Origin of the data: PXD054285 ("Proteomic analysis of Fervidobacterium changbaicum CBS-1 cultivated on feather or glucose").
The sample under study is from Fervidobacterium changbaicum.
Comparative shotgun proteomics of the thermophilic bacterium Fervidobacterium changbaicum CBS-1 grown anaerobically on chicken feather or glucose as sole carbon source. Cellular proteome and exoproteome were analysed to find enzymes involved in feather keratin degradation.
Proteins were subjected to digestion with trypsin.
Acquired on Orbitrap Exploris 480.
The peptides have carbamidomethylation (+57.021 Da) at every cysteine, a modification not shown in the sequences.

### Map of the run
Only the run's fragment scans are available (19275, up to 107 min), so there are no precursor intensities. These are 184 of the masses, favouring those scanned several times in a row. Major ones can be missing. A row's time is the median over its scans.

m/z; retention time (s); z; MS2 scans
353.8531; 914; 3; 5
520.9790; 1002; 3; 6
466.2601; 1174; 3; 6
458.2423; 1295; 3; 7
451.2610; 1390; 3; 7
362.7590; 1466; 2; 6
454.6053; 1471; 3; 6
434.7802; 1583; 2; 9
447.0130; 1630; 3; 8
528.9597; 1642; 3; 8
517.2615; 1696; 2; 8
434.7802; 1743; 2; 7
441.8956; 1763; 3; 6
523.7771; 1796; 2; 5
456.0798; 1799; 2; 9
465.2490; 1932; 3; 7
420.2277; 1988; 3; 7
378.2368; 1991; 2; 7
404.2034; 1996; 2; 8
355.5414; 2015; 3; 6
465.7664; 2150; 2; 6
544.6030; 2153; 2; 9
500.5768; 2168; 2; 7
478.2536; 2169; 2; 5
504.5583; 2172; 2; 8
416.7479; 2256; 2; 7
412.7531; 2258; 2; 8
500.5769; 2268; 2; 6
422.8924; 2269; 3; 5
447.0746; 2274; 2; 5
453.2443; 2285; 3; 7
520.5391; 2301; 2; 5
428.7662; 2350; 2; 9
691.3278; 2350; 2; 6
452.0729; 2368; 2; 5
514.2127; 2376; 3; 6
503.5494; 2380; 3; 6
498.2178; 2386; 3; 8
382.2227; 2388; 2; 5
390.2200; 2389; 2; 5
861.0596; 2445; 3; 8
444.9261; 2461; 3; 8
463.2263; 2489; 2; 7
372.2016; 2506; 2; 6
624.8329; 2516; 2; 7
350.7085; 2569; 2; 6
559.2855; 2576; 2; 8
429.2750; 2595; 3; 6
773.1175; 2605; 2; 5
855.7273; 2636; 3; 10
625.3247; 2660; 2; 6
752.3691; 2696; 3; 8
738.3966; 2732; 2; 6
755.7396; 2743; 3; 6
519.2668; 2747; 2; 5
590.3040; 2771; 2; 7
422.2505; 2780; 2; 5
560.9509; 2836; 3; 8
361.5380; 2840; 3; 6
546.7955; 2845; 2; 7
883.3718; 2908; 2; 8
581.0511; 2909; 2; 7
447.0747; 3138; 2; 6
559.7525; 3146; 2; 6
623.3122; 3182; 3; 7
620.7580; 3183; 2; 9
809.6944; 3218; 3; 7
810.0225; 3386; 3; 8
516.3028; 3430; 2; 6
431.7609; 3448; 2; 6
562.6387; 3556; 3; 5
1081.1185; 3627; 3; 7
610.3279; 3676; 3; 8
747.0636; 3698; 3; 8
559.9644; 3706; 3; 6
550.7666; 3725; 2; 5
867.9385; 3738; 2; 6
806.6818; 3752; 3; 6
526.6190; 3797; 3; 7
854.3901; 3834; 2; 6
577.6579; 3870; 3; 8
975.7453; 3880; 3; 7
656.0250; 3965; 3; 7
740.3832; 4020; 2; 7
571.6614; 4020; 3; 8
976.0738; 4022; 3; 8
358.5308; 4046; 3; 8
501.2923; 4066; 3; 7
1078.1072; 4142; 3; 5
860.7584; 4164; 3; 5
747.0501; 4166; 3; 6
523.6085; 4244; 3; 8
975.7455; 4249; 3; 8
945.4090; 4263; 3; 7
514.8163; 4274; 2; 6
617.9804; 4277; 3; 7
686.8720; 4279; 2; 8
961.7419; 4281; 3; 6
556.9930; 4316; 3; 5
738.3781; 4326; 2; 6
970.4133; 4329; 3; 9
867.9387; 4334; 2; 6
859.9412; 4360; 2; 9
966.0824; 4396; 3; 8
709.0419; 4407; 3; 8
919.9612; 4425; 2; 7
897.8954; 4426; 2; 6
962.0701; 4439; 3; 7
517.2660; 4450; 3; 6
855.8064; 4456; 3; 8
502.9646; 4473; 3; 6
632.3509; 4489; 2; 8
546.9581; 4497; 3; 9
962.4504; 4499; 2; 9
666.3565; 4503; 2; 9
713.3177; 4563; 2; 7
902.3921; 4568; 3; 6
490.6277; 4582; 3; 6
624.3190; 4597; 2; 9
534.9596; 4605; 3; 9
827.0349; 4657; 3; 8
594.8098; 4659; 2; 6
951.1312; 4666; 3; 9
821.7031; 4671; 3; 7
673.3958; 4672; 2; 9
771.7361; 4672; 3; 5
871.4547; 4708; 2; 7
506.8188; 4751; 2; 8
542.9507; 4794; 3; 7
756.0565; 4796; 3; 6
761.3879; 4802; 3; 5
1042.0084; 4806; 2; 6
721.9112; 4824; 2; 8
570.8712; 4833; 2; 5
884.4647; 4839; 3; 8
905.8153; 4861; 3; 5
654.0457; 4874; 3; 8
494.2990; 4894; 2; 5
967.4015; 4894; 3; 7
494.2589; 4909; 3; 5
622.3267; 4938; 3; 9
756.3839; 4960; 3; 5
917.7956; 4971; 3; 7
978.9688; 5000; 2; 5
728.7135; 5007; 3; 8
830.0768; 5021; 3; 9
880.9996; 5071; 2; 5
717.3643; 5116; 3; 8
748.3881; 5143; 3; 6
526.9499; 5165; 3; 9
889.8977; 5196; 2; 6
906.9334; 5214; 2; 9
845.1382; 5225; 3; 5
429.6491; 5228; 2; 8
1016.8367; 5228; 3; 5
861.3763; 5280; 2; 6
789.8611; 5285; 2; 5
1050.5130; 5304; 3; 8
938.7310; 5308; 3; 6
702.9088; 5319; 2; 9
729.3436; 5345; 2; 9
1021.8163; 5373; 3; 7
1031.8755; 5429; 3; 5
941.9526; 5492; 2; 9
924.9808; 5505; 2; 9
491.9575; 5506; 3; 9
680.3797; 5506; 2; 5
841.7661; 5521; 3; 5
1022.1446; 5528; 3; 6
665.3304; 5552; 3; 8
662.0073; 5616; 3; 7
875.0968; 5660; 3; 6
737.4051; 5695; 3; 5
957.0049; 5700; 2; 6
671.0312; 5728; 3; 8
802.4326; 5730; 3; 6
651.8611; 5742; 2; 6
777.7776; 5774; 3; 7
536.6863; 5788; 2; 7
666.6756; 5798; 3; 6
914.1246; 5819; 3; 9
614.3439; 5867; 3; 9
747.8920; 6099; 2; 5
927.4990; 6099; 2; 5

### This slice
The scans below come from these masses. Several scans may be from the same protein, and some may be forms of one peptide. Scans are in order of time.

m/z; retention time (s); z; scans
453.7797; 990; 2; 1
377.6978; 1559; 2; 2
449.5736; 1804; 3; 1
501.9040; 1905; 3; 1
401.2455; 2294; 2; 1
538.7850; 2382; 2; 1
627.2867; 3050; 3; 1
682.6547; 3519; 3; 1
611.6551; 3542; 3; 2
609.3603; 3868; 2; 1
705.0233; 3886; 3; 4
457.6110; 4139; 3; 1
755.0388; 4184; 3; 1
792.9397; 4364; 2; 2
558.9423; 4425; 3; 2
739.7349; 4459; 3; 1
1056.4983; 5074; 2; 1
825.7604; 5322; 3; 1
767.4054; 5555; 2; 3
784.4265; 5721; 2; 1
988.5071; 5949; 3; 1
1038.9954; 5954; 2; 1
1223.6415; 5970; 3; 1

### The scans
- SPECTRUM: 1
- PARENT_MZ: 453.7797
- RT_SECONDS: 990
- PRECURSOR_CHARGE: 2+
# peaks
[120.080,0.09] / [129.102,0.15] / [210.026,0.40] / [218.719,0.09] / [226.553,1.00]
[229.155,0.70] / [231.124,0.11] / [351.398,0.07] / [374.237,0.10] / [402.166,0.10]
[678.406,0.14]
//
Matches:
1. KKHGNIPL (0.60)
Protein: Methylmalonyl-CoA carboxyltransferase (CBS1_05640, A0AAE5XBQ1), if the peptide is right
Peak identities: {"y2": 229.16, "b6": 678.41}

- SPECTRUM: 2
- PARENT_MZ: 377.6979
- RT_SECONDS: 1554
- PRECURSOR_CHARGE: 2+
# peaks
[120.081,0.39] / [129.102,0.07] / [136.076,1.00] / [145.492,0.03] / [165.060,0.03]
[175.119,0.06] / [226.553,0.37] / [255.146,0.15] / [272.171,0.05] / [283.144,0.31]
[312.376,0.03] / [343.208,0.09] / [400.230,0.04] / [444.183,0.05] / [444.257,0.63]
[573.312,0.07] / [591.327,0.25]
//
Matches: unknown

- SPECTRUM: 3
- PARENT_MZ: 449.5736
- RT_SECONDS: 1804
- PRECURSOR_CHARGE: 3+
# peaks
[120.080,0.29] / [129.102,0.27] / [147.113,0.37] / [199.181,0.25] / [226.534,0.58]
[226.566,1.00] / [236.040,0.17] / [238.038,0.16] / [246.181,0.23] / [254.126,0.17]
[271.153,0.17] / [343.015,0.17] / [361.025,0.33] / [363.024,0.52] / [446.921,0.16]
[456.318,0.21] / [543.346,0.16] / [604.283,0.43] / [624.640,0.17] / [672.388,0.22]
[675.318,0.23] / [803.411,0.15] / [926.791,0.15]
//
Matches:
1. NRFGEAESPIVK (0.99)
Protein: Fibronectin type-III domain-containing protein (CBS1_06750, A0ABX5QSF4)
Peak identities: {"F immonium": 120.08, "y1-H2O": 129.10, "y1": 147.11, "y2": 246.18, "b2-NH3": 254.13, "b2": 271.15, "y4": 456.32, "y5": 543.35, "b5": 604.28, "y6": 672.39, "b6": 675.32}

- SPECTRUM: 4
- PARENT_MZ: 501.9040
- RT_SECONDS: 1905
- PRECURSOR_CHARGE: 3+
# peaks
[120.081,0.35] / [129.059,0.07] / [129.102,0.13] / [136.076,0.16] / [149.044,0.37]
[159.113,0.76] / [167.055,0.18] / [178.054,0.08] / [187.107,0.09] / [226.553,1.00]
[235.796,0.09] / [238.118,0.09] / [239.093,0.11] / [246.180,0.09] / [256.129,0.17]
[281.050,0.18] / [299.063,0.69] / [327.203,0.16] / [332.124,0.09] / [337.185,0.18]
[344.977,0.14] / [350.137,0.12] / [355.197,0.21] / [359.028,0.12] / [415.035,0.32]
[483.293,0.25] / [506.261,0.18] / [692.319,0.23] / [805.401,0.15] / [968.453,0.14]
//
Matches:
1. SVDSFYIADGHHR (0.90)
Protein: DUF1015 domain-containing protein (CBS1_01140, A0ABX5QQ01)
Peak identities: {"F immonium": 120.08, "Y immonium": 136.08, "a2": 159.11, "b2": 187.11, "y4": 506.26, "y6": 692.32, "y7": 805.40, "y8": 968.45}

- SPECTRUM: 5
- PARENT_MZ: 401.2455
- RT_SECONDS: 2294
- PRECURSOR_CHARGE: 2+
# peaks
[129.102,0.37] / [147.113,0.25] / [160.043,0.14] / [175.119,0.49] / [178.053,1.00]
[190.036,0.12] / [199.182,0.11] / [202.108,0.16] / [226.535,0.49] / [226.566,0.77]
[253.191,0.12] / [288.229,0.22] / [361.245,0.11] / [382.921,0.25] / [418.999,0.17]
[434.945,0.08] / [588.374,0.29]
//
Matches: no confident match

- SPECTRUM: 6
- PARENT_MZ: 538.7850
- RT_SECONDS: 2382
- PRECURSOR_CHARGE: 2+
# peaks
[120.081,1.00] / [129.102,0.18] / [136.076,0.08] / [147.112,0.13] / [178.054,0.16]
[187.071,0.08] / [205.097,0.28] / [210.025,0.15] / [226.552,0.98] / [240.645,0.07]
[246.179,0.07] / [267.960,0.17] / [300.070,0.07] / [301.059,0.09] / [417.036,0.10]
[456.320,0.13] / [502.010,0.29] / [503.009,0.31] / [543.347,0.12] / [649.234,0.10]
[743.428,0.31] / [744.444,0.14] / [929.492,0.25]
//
Relative to scan 3, this peptide measures about 270.14 Da lighter. The peaks in common include scan 3's y1, y2, y4 and y5.
Matches:
1. FGEAESPIVK (0.99)
Protein: Fibronectin type-III domain-containing protein (CBS1_06750, A0ABX5QSF4)
Peak identities: {"F immonium": 120.08, "y1-H2O": 129.10, "y1": 147.11, "GE internal": 187.07, "b2": 205.10, "y2": 246.18, "y4": 456.32, "y5": 543.35, "y7": 743.43, "y9": 929.49}

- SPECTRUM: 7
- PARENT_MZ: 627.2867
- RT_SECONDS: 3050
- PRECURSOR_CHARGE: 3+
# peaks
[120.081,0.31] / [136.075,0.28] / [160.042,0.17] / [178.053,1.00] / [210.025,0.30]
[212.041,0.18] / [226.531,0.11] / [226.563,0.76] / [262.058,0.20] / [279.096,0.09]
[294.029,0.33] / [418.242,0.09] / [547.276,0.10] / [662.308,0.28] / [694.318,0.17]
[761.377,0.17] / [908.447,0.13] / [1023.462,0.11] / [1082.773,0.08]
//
Matches:
1. HTAGTPEYDFVDESGVR (0.90)
Protein: DUF1015 domain-containing protein (CBS1_01140, A0ABX5QQ01)
Peak identities: {"F immonium": 120.08, "Y immonium": 136.08, "y4": 418.24, "y5": 547.28, "y6": 662.31, "b7": 694.32, "y7": 761.38, "y8": 908.45, "y9": 1023.46}

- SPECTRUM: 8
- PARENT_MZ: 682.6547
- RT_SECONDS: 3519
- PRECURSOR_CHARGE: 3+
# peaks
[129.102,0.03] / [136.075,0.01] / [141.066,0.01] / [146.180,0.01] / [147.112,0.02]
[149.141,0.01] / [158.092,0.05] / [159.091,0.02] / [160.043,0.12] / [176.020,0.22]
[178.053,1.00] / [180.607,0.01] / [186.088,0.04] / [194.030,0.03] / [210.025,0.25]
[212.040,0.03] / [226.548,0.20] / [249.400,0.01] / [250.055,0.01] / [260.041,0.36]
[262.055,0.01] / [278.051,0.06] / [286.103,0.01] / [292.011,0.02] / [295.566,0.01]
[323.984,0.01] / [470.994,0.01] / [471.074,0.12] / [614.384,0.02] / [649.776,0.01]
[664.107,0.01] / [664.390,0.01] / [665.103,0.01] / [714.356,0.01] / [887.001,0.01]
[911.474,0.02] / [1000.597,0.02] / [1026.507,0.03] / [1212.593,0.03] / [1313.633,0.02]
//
Matches:
1. NAMSTDLTWDSSAKEYVK (0.90)
Peak identities: {"y1-H2O": 129.10, "Y immonium": 136.08, "y1": 147.11, "a2": 158.09, "W immonium": 159.09, "b2": 186.09, "y8": 911.47, "y9": 1026.51, "y10": 1212.59, "y11": 1313.63}

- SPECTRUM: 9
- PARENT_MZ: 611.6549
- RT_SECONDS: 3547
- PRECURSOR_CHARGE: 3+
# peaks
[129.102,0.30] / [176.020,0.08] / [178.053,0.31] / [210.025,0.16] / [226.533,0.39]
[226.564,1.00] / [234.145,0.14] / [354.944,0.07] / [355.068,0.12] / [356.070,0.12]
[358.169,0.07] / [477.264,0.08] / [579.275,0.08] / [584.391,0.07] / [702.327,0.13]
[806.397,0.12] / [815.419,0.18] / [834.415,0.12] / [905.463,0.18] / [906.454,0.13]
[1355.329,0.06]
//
Matches:
1. SKEDLELIAEDIKDSK (0.90)
Protein: Fibronectin type-III domain-containing protein (CBS1_06750, A0ABX5QSF4)
Peak identities: {"y1-H2O": 129.10, "y2": 234.15, "y4": 477.26, "b6": 702.33, "b7": 815.42, "y7": 834.42, "y8": 905.46}

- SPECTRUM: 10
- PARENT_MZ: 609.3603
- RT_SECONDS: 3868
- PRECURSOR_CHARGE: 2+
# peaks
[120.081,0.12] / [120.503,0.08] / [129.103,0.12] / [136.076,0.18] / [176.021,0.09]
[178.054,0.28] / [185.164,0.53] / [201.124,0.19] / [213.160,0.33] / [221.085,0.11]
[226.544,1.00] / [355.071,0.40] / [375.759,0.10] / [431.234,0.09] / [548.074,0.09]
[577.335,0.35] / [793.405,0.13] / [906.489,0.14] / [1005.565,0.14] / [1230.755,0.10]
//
Matches:
1. VIVITDPVAYK (0.90)
Peak identities: {"y1-H2O": 129.10, "Y immonium": 136.08, "a2": 185.16, "b2": 213.16, "y5": 577.34, "y7": 793.41, "y8": 906.49, "y9": 1005.57}

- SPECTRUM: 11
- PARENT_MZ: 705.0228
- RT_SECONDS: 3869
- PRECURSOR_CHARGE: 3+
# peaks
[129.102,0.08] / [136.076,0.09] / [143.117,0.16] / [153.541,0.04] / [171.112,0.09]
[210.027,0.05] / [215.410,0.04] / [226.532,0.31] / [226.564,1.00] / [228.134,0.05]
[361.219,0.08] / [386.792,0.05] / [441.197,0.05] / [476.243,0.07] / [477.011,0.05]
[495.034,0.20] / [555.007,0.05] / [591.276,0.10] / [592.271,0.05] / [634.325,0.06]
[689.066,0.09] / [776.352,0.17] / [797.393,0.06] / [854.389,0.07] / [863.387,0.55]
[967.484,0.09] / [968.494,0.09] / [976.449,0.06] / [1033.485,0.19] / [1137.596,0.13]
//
Matches:
1. LGKDYYGIGLGISGQDDVSR (0.99)
Peak identities: {"Y immonium": 136.08, "a2": 143.12, "b2": 171.11, "GIG internal": 228.13, "y3": 361.22, "y4": 476.24, "y5": 591.28, "y7": 776.35, "b7": 797.39, "y8": 863.39, "b9": 967.48, "b9 M+1": 968.49, "y10": 1033.49, "b11": 1137.60}

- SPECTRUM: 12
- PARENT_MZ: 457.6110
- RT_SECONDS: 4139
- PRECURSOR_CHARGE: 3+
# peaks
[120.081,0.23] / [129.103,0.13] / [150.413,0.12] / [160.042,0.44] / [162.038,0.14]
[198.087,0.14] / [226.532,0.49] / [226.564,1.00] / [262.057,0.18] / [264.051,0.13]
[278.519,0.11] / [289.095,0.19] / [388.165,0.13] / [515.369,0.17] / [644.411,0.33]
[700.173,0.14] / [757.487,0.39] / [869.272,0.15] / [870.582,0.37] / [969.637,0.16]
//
Matches:
1. IGCAVIIEVLKR (0.90)
Protein: M42 family peptidase (CBS1_07220, A0AAE5XCM4)
Peak identities: {"GCA internal": 289.10, "GCAV internal": 388.17, "y4": 515.37, "y5": 644.41, "y6": 757.49, "y7": 870.58, "y8": 969.64}

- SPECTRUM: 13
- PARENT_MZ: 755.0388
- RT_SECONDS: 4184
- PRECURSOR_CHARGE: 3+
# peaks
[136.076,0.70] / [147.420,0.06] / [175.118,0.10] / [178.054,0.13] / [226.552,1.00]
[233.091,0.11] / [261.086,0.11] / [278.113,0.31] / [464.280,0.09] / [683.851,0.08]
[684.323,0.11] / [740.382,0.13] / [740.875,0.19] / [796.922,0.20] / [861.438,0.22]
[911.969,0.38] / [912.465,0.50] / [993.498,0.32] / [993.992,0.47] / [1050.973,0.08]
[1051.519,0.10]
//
Matches:
1. YNYTEIINQDRDSVTLYR (0.90)
Peak identities: {"Y immonium": 136.08, "y1": 175.12, "b2-NH3": 261.09, "b2": 278.11, "y12(2+)": 740.38, "y13(2+)": 796.92, "y14(2+)": 861.44, "y15(2+)": 911.97, "y15(2+) M+1": 912.47, "y16(2+)": 993.50, "y16(2+) M+1": 993.99}

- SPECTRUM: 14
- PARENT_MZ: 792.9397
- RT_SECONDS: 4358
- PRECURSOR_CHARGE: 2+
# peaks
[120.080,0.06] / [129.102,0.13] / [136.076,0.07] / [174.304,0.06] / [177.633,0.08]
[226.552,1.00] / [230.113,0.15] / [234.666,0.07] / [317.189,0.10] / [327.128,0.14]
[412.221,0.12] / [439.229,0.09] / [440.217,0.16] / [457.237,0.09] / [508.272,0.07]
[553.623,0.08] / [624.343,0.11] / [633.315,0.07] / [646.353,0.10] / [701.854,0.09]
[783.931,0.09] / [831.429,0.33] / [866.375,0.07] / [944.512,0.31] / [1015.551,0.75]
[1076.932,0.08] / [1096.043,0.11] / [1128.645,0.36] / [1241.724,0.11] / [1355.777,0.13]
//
Matches:
1. QTNLLALNASIEAAR (0.99)
Protein: Chemotaxis protein (CBS1_00605, A0ABX5QQD9)
Peak identities: {"b2": 230.11, "y3": 317.19, "b3-NH3": 327.13, "b4-H2O": 439.23, "b4-NH3": 440.22, "b4": 457.24, "y10(2+)": 508.27, "b6-NH3": 624.34, "y6": 646.35, "parent-H2O(2+)": 783.93, "y8": 831.43, "y9": 944.51, "y10": 1015.55, "y11": 1128.65, "y12": 1241.72, "y13": 1355.78}

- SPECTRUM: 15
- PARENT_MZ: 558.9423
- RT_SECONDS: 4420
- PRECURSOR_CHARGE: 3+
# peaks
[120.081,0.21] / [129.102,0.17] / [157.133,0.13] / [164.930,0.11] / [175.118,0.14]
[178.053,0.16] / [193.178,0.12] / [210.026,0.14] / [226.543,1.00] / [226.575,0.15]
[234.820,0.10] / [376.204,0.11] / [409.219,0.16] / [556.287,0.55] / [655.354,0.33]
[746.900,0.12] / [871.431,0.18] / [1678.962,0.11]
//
Matches:
1. NKFGEVESEVFSFR (0.90)
Protein: Fibronectin type-III domain-containing protein (CBS1_06750, A0ABX5QSF4)
Peak identities: {"F immonium": 120.08, "y1": 175.12, "y3": 409.22, "y4": 556.29, "y5": 655.35, "y7": 871.43}

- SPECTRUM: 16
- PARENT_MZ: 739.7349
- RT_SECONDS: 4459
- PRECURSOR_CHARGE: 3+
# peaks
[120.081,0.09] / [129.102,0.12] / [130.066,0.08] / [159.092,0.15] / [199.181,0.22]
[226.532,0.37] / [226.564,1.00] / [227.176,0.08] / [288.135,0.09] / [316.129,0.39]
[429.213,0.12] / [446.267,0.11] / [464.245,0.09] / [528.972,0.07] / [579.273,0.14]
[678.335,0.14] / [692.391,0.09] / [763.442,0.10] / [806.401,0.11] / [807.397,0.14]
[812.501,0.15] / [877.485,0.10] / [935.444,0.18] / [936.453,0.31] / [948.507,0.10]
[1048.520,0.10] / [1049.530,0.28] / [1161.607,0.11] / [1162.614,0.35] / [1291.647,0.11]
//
Matches:
1. LLNKPVFVENDANAFVLGEK (0.90)
Peak identities: {"F immonium": 120.08, "y1-H2O": 129.10, "y2-NH3(2+)": 130.07, "a2": 199.18, "b2": 227.18, "y4": 446.27, "y6": 692.39, "y7": 763.44, "b7": 812.50, "y8": 877.49, "y9": 948.51}

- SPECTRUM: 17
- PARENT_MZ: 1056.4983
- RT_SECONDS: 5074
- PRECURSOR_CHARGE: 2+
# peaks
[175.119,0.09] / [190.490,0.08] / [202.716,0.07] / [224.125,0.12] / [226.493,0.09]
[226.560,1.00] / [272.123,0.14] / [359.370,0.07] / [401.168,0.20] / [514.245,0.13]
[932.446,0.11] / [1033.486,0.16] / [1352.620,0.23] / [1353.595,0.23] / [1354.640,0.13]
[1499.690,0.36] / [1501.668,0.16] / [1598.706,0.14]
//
Matches:
1. AAEEIVFGDFTSGAANDIER (0.90)
Protein: ATP-dependent zinc metalloprotease FtsH (ftsH, A0ABX5QPS6)
Peak identities: {"y1": 175.12, "b3": 272.12, "b4": 401.17, "b5": 514.25, "b9": 932.45, "y10": 1033.49, "y13": 1352.62, "y14": 1499.69}

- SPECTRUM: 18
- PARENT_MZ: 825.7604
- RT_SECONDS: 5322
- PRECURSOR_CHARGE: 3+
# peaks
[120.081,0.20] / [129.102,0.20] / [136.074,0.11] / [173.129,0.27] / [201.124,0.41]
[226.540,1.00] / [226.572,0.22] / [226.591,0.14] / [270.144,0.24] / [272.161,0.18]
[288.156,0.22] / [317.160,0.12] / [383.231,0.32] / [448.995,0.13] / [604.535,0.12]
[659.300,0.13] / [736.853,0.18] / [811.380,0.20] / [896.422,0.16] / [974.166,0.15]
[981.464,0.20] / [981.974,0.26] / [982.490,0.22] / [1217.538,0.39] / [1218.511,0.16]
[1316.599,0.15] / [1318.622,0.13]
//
Matches:
1. SLSLLGITAFGVVSCHTVQNSER (0.90)
Peak identities: {"F immonium": 120.08, "a2": 173.13, "b2": 201.12, "b3-H2O": 270.14, "GIT internal": 272.16, "b3": 288.16, "b4-H2O": 383.23, "y13(2+)": 736.85, "y16(2+)": 896.42, "y18(2+)": 981.46, "y18(2+) M+1": 981.97, "y10": 1217.54, "y11": 1316.60}

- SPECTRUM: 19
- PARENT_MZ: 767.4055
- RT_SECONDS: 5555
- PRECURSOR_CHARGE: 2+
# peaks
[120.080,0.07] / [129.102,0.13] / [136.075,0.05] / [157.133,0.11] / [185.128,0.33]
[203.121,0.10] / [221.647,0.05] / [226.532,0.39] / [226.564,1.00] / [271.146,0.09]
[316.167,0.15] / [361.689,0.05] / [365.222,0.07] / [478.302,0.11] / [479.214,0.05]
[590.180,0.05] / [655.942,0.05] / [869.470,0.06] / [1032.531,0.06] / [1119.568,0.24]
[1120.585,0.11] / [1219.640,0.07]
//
Matches:
1. IAMVSYEVYLFAK (0.99)
Peak identities: {"F immonium": 120.08, "y1-H2O": 129.10, "Y immonium": 136.08, "a2": 157.13, "b2": 185.13, "b3": 316.17, "y3": 365.22, "y4": 478.30, "VSYE internal": 479.21, "y7": 869.47, "y8": 1032.53, "y9": 1119.57}

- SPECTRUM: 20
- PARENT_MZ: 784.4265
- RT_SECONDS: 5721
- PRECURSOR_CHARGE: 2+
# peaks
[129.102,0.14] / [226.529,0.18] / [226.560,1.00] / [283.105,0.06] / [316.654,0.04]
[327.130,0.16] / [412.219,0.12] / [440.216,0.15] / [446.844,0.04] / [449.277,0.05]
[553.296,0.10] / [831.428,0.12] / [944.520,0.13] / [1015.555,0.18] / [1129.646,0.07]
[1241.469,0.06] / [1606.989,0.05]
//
Against scan 14, the neutral mass is about 17.03 Da lighter. The peaks in common include scan 14's y8, y9 and y10. Moved by the same mass: that scan's b4 to 440.22.
Matches:
1. [-17.0265]-QTNLLALNASIEAAR (0.90)
Protein: Chemotaxis protein (CBS1_00605, A0ABX5QQD9)
Peak identities: {"b3": 327.13, "a4": 412.22, "b4": 440.22, "b5": 553.30, "y8": 831.43, "y9": 944.52, "y10": 1015.56}

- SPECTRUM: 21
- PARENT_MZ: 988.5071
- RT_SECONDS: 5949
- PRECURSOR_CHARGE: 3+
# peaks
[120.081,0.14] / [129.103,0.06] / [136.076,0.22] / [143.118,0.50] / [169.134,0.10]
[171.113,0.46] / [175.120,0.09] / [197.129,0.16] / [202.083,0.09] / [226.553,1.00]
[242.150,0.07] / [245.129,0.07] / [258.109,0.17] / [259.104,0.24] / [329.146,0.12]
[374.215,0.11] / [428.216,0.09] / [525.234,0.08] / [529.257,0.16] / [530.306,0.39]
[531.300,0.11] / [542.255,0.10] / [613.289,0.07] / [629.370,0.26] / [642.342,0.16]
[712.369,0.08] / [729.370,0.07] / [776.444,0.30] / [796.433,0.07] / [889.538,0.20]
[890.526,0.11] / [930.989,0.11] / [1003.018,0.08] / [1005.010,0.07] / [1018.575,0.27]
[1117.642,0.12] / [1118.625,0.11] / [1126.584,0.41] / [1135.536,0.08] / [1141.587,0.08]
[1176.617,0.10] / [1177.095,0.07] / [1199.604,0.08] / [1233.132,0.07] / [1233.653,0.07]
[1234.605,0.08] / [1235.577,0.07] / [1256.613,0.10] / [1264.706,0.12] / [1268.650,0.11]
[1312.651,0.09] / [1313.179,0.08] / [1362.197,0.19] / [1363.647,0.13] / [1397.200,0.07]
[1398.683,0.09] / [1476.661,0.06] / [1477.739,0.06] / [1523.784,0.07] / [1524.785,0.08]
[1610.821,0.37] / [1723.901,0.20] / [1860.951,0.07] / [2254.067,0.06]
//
Matches:
1. AVAGEANVPFFHISGSDFVELFVGVGAAR (0.99)
Protein: ATP-dependent zinc metalloprotease FtsH (ftsH, A0ABX5QPS6)
Peak identities: {"F immonium": 120.08, "a2": 143.12, "VP-CO internal": 169.13, "b2": 171.11, "y1": 175.12, "VP internal": 197.13, "b3": 242.15, "PF internal": 245.13, "AGE internal": 258.11, "AGEA internal": 329.15, "y4": 374.22, "b5": 428.22, "PFFH internal": 529.26, "y6": 530.31, "b7": 613.29, "y7": 629.37, "PFFHI internal": 642.34, "b8": 712.37, "PFFHIS internal": 729.37, "y8": 776.44, "y9": 889.54, "y18(2+)": 930.99, "y10": 1018.58, "y11": 1117.64, "y21(2+)": 1126.58, "y23(2+)": 1233.13, "y12": 1264.71, "y24(2+)": 1268.65, "y27(2+)": 1397.20, "y15": 1523.78, "y15 M+1": 1524.79, "y16": 1610.82, "y17": 1723.90, "y18": 1860.95}

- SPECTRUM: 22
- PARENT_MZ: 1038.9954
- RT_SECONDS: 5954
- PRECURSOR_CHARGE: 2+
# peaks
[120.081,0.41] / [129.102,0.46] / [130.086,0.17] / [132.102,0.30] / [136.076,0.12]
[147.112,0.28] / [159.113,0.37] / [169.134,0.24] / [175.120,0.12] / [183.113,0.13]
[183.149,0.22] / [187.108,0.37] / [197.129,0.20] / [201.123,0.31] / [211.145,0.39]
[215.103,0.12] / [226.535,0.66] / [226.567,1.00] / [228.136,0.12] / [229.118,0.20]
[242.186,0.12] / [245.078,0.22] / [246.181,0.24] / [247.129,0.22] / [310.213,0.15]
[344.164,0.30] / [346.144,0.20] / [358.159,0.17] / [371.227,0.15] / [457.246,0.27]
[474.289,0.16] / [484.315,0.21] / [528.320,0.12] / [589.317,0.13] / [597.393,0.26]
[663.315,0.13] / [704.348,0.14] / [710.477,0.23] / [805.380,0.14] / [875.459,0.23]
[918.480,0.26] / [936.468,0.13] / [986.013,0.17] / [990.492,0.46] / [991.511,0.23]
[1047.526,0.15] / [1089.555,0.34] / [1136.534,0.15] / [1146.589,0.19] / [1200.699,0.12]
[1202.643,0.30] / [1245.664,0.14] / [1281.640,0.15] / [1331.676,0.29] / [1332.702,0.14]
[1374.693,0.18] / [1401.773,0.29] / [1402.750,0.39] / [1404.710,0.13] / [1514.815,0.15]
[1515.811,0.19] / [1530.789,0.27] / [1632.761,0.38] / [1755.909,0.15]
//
Matches:
1. VDMVDDAELVDLVEMEVR (0.99)
Peak identities: {"y1": 175.12, "a2": 187.11, "b2": 215.10, "b3": 346.14, "y5": 663.32, "y7": 875.46, "y8": 990.49, "y9": 1089.56, "y10": 1202.64, "y11": 1331.68, "y12": 1402.75, "y14": 1632.76}

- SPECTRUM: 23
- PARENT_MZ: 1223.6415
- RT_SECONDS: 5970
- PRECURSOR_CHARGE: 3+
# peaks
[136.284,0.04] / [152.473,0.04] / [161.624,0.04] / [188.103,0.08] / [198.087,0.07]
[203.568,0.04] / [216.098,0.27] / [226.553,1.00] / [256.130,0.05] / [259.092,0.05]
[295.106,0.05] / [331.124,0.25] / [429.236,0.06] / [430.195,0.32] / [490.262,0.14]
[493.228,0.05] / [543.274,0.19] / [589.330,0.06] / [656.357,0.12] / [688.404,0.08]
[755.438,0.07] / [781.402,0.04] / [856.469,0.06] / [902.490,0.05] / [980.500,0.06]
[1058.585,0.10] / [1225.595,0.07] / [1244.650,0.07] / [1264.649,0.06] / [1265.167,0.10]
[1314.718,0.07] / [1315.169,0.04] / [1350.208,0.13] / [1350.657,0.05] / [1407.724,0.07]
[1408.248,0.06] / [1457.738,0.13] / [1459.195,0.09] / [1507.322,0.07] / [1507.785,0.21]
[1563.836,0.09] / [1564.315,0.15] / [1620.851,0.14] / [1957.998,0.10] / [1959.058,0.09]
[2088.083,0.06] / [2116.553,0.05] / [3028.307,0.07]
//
Matches:
1. NTDVILVTDAVSGLLAEPLKMDEWGVDVVVSGAQK (0.90)
Peak identities: {"a2": 188.10, "b2-H2O": 198.09, "b2": 216.10, "b3": 331.12, "TDVI internal": 429.24, "b4": 430.20, "y5": 490.26, "b5": 543.27, "y6": 589.33, "b6": 656.36, "y7": 688.40, "b7": 755.44, "b8": 856.47, "y9": 902.49, "y11": 1058.59, "y12": 1244.65, "y24(2+)": 1264.65, "y28(2+)": 1457.74, "y30(2+)": 1563.84, "y18": 1958.00}

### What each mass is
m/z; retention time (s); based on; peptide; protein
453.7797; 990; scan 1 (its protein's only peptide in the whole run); KKHGNIPL (uncertain); Methylmalonyl-CoA carboxyltransferase (A0AAE5XBQ1), if the peptide is right (rests on one peptide)
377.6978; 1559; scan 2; unknown; -
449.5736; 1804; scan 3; NRFGEAESPIVK; Fibronectin type-III domain-containing protein (A0ABX5QSF4)
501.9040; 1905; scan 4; SVDSFYIADGHHR; DUF1015 domain-containing protein (A0ABX5QQ01)
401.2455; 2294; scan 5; unknown; -
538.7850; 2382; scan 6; FGEAESPIVK; Fibronectin type-III domain-containing protein (A0ABX5QSF4)
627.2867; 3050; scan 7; HTAGTPEYDFVDESGVR; DUF1015 domain-containing protein (A0ABX5QQ01)
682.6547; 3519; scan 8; NAMSTDLTWDSSAKEYVK; -
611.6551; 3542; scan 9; SKEDLELIAEDIKDSK; Fibronectin type-III domain-containing protein (A0ABX5QSF4)
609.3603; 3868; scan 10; VIVITDPVAYK; -
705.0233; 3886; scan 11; LGKDYYGIGLGISGQDDVSR; -
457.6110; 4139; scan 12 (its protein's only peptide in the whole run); IGCAVIIEVLKR; M42 family peptidase (A0AAE5XCM4) (rests on one peptide)
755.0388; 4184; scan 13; YNYTEIINQDRDSVTLYR; -
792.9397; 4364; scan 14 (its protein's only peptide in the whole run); QTNLLALNASIEAAR; Chemotaxis protein (A0ABX5QQD9) (rests on one peptide)
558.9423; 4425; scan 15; NKFGEVESEVFSFR; Fibronectin type-III domain-containing protein (A0ABX5QSF4)
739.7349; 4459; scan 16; LLNKPVFVENDANAFVLGEK; -
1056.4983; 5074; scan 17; AAEEIVFGDFTSGAANDIER; ftsH
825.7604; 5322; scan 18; SLSLLGITAFGVVSCHTVQNSER; -
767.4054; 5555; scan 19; IAMVSYEVYLFAK; -
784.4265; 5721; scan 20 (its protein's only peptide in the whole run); [-17.0265]-QTNLLALNASIEAAR; Chemotaxis protein (A0ABX5QQD9) (rests on one peptide)
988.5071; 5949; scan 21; AVAGEANVPFFHISGSDFVELFVGVGAAR; ftsH
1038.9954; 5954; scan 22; VDMVDDAELVDLVEMEVR; -
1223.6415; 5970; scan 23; NTDVILVTDAVSGLLAEPLKMDEWGVDVVVSGAQK; -

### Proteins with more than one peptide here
- Scans 3, 6, 9 and 15: 4 peptides of Fibronectin type-III domain-containing protein (CBS1_06750, A0ABX5QSF4). These scans cover residues 503-518, 538-549 and 719-732 of its 1133 residues.
- Scans 4 and 7: 2 peptides of DUF1015 domain-containing protein (CBS1_01140, A0ABX5QQ01). These scans cover residues 163-179 and 200-212 of its 411 residues.
- Scans 17 and 21: 2 peptides of ATP-dependent zinc metalloprotease FtsH (ftsH, A0ABX5QPS6). These scans cover residues 212-240 and 483-502 of its 616 residues.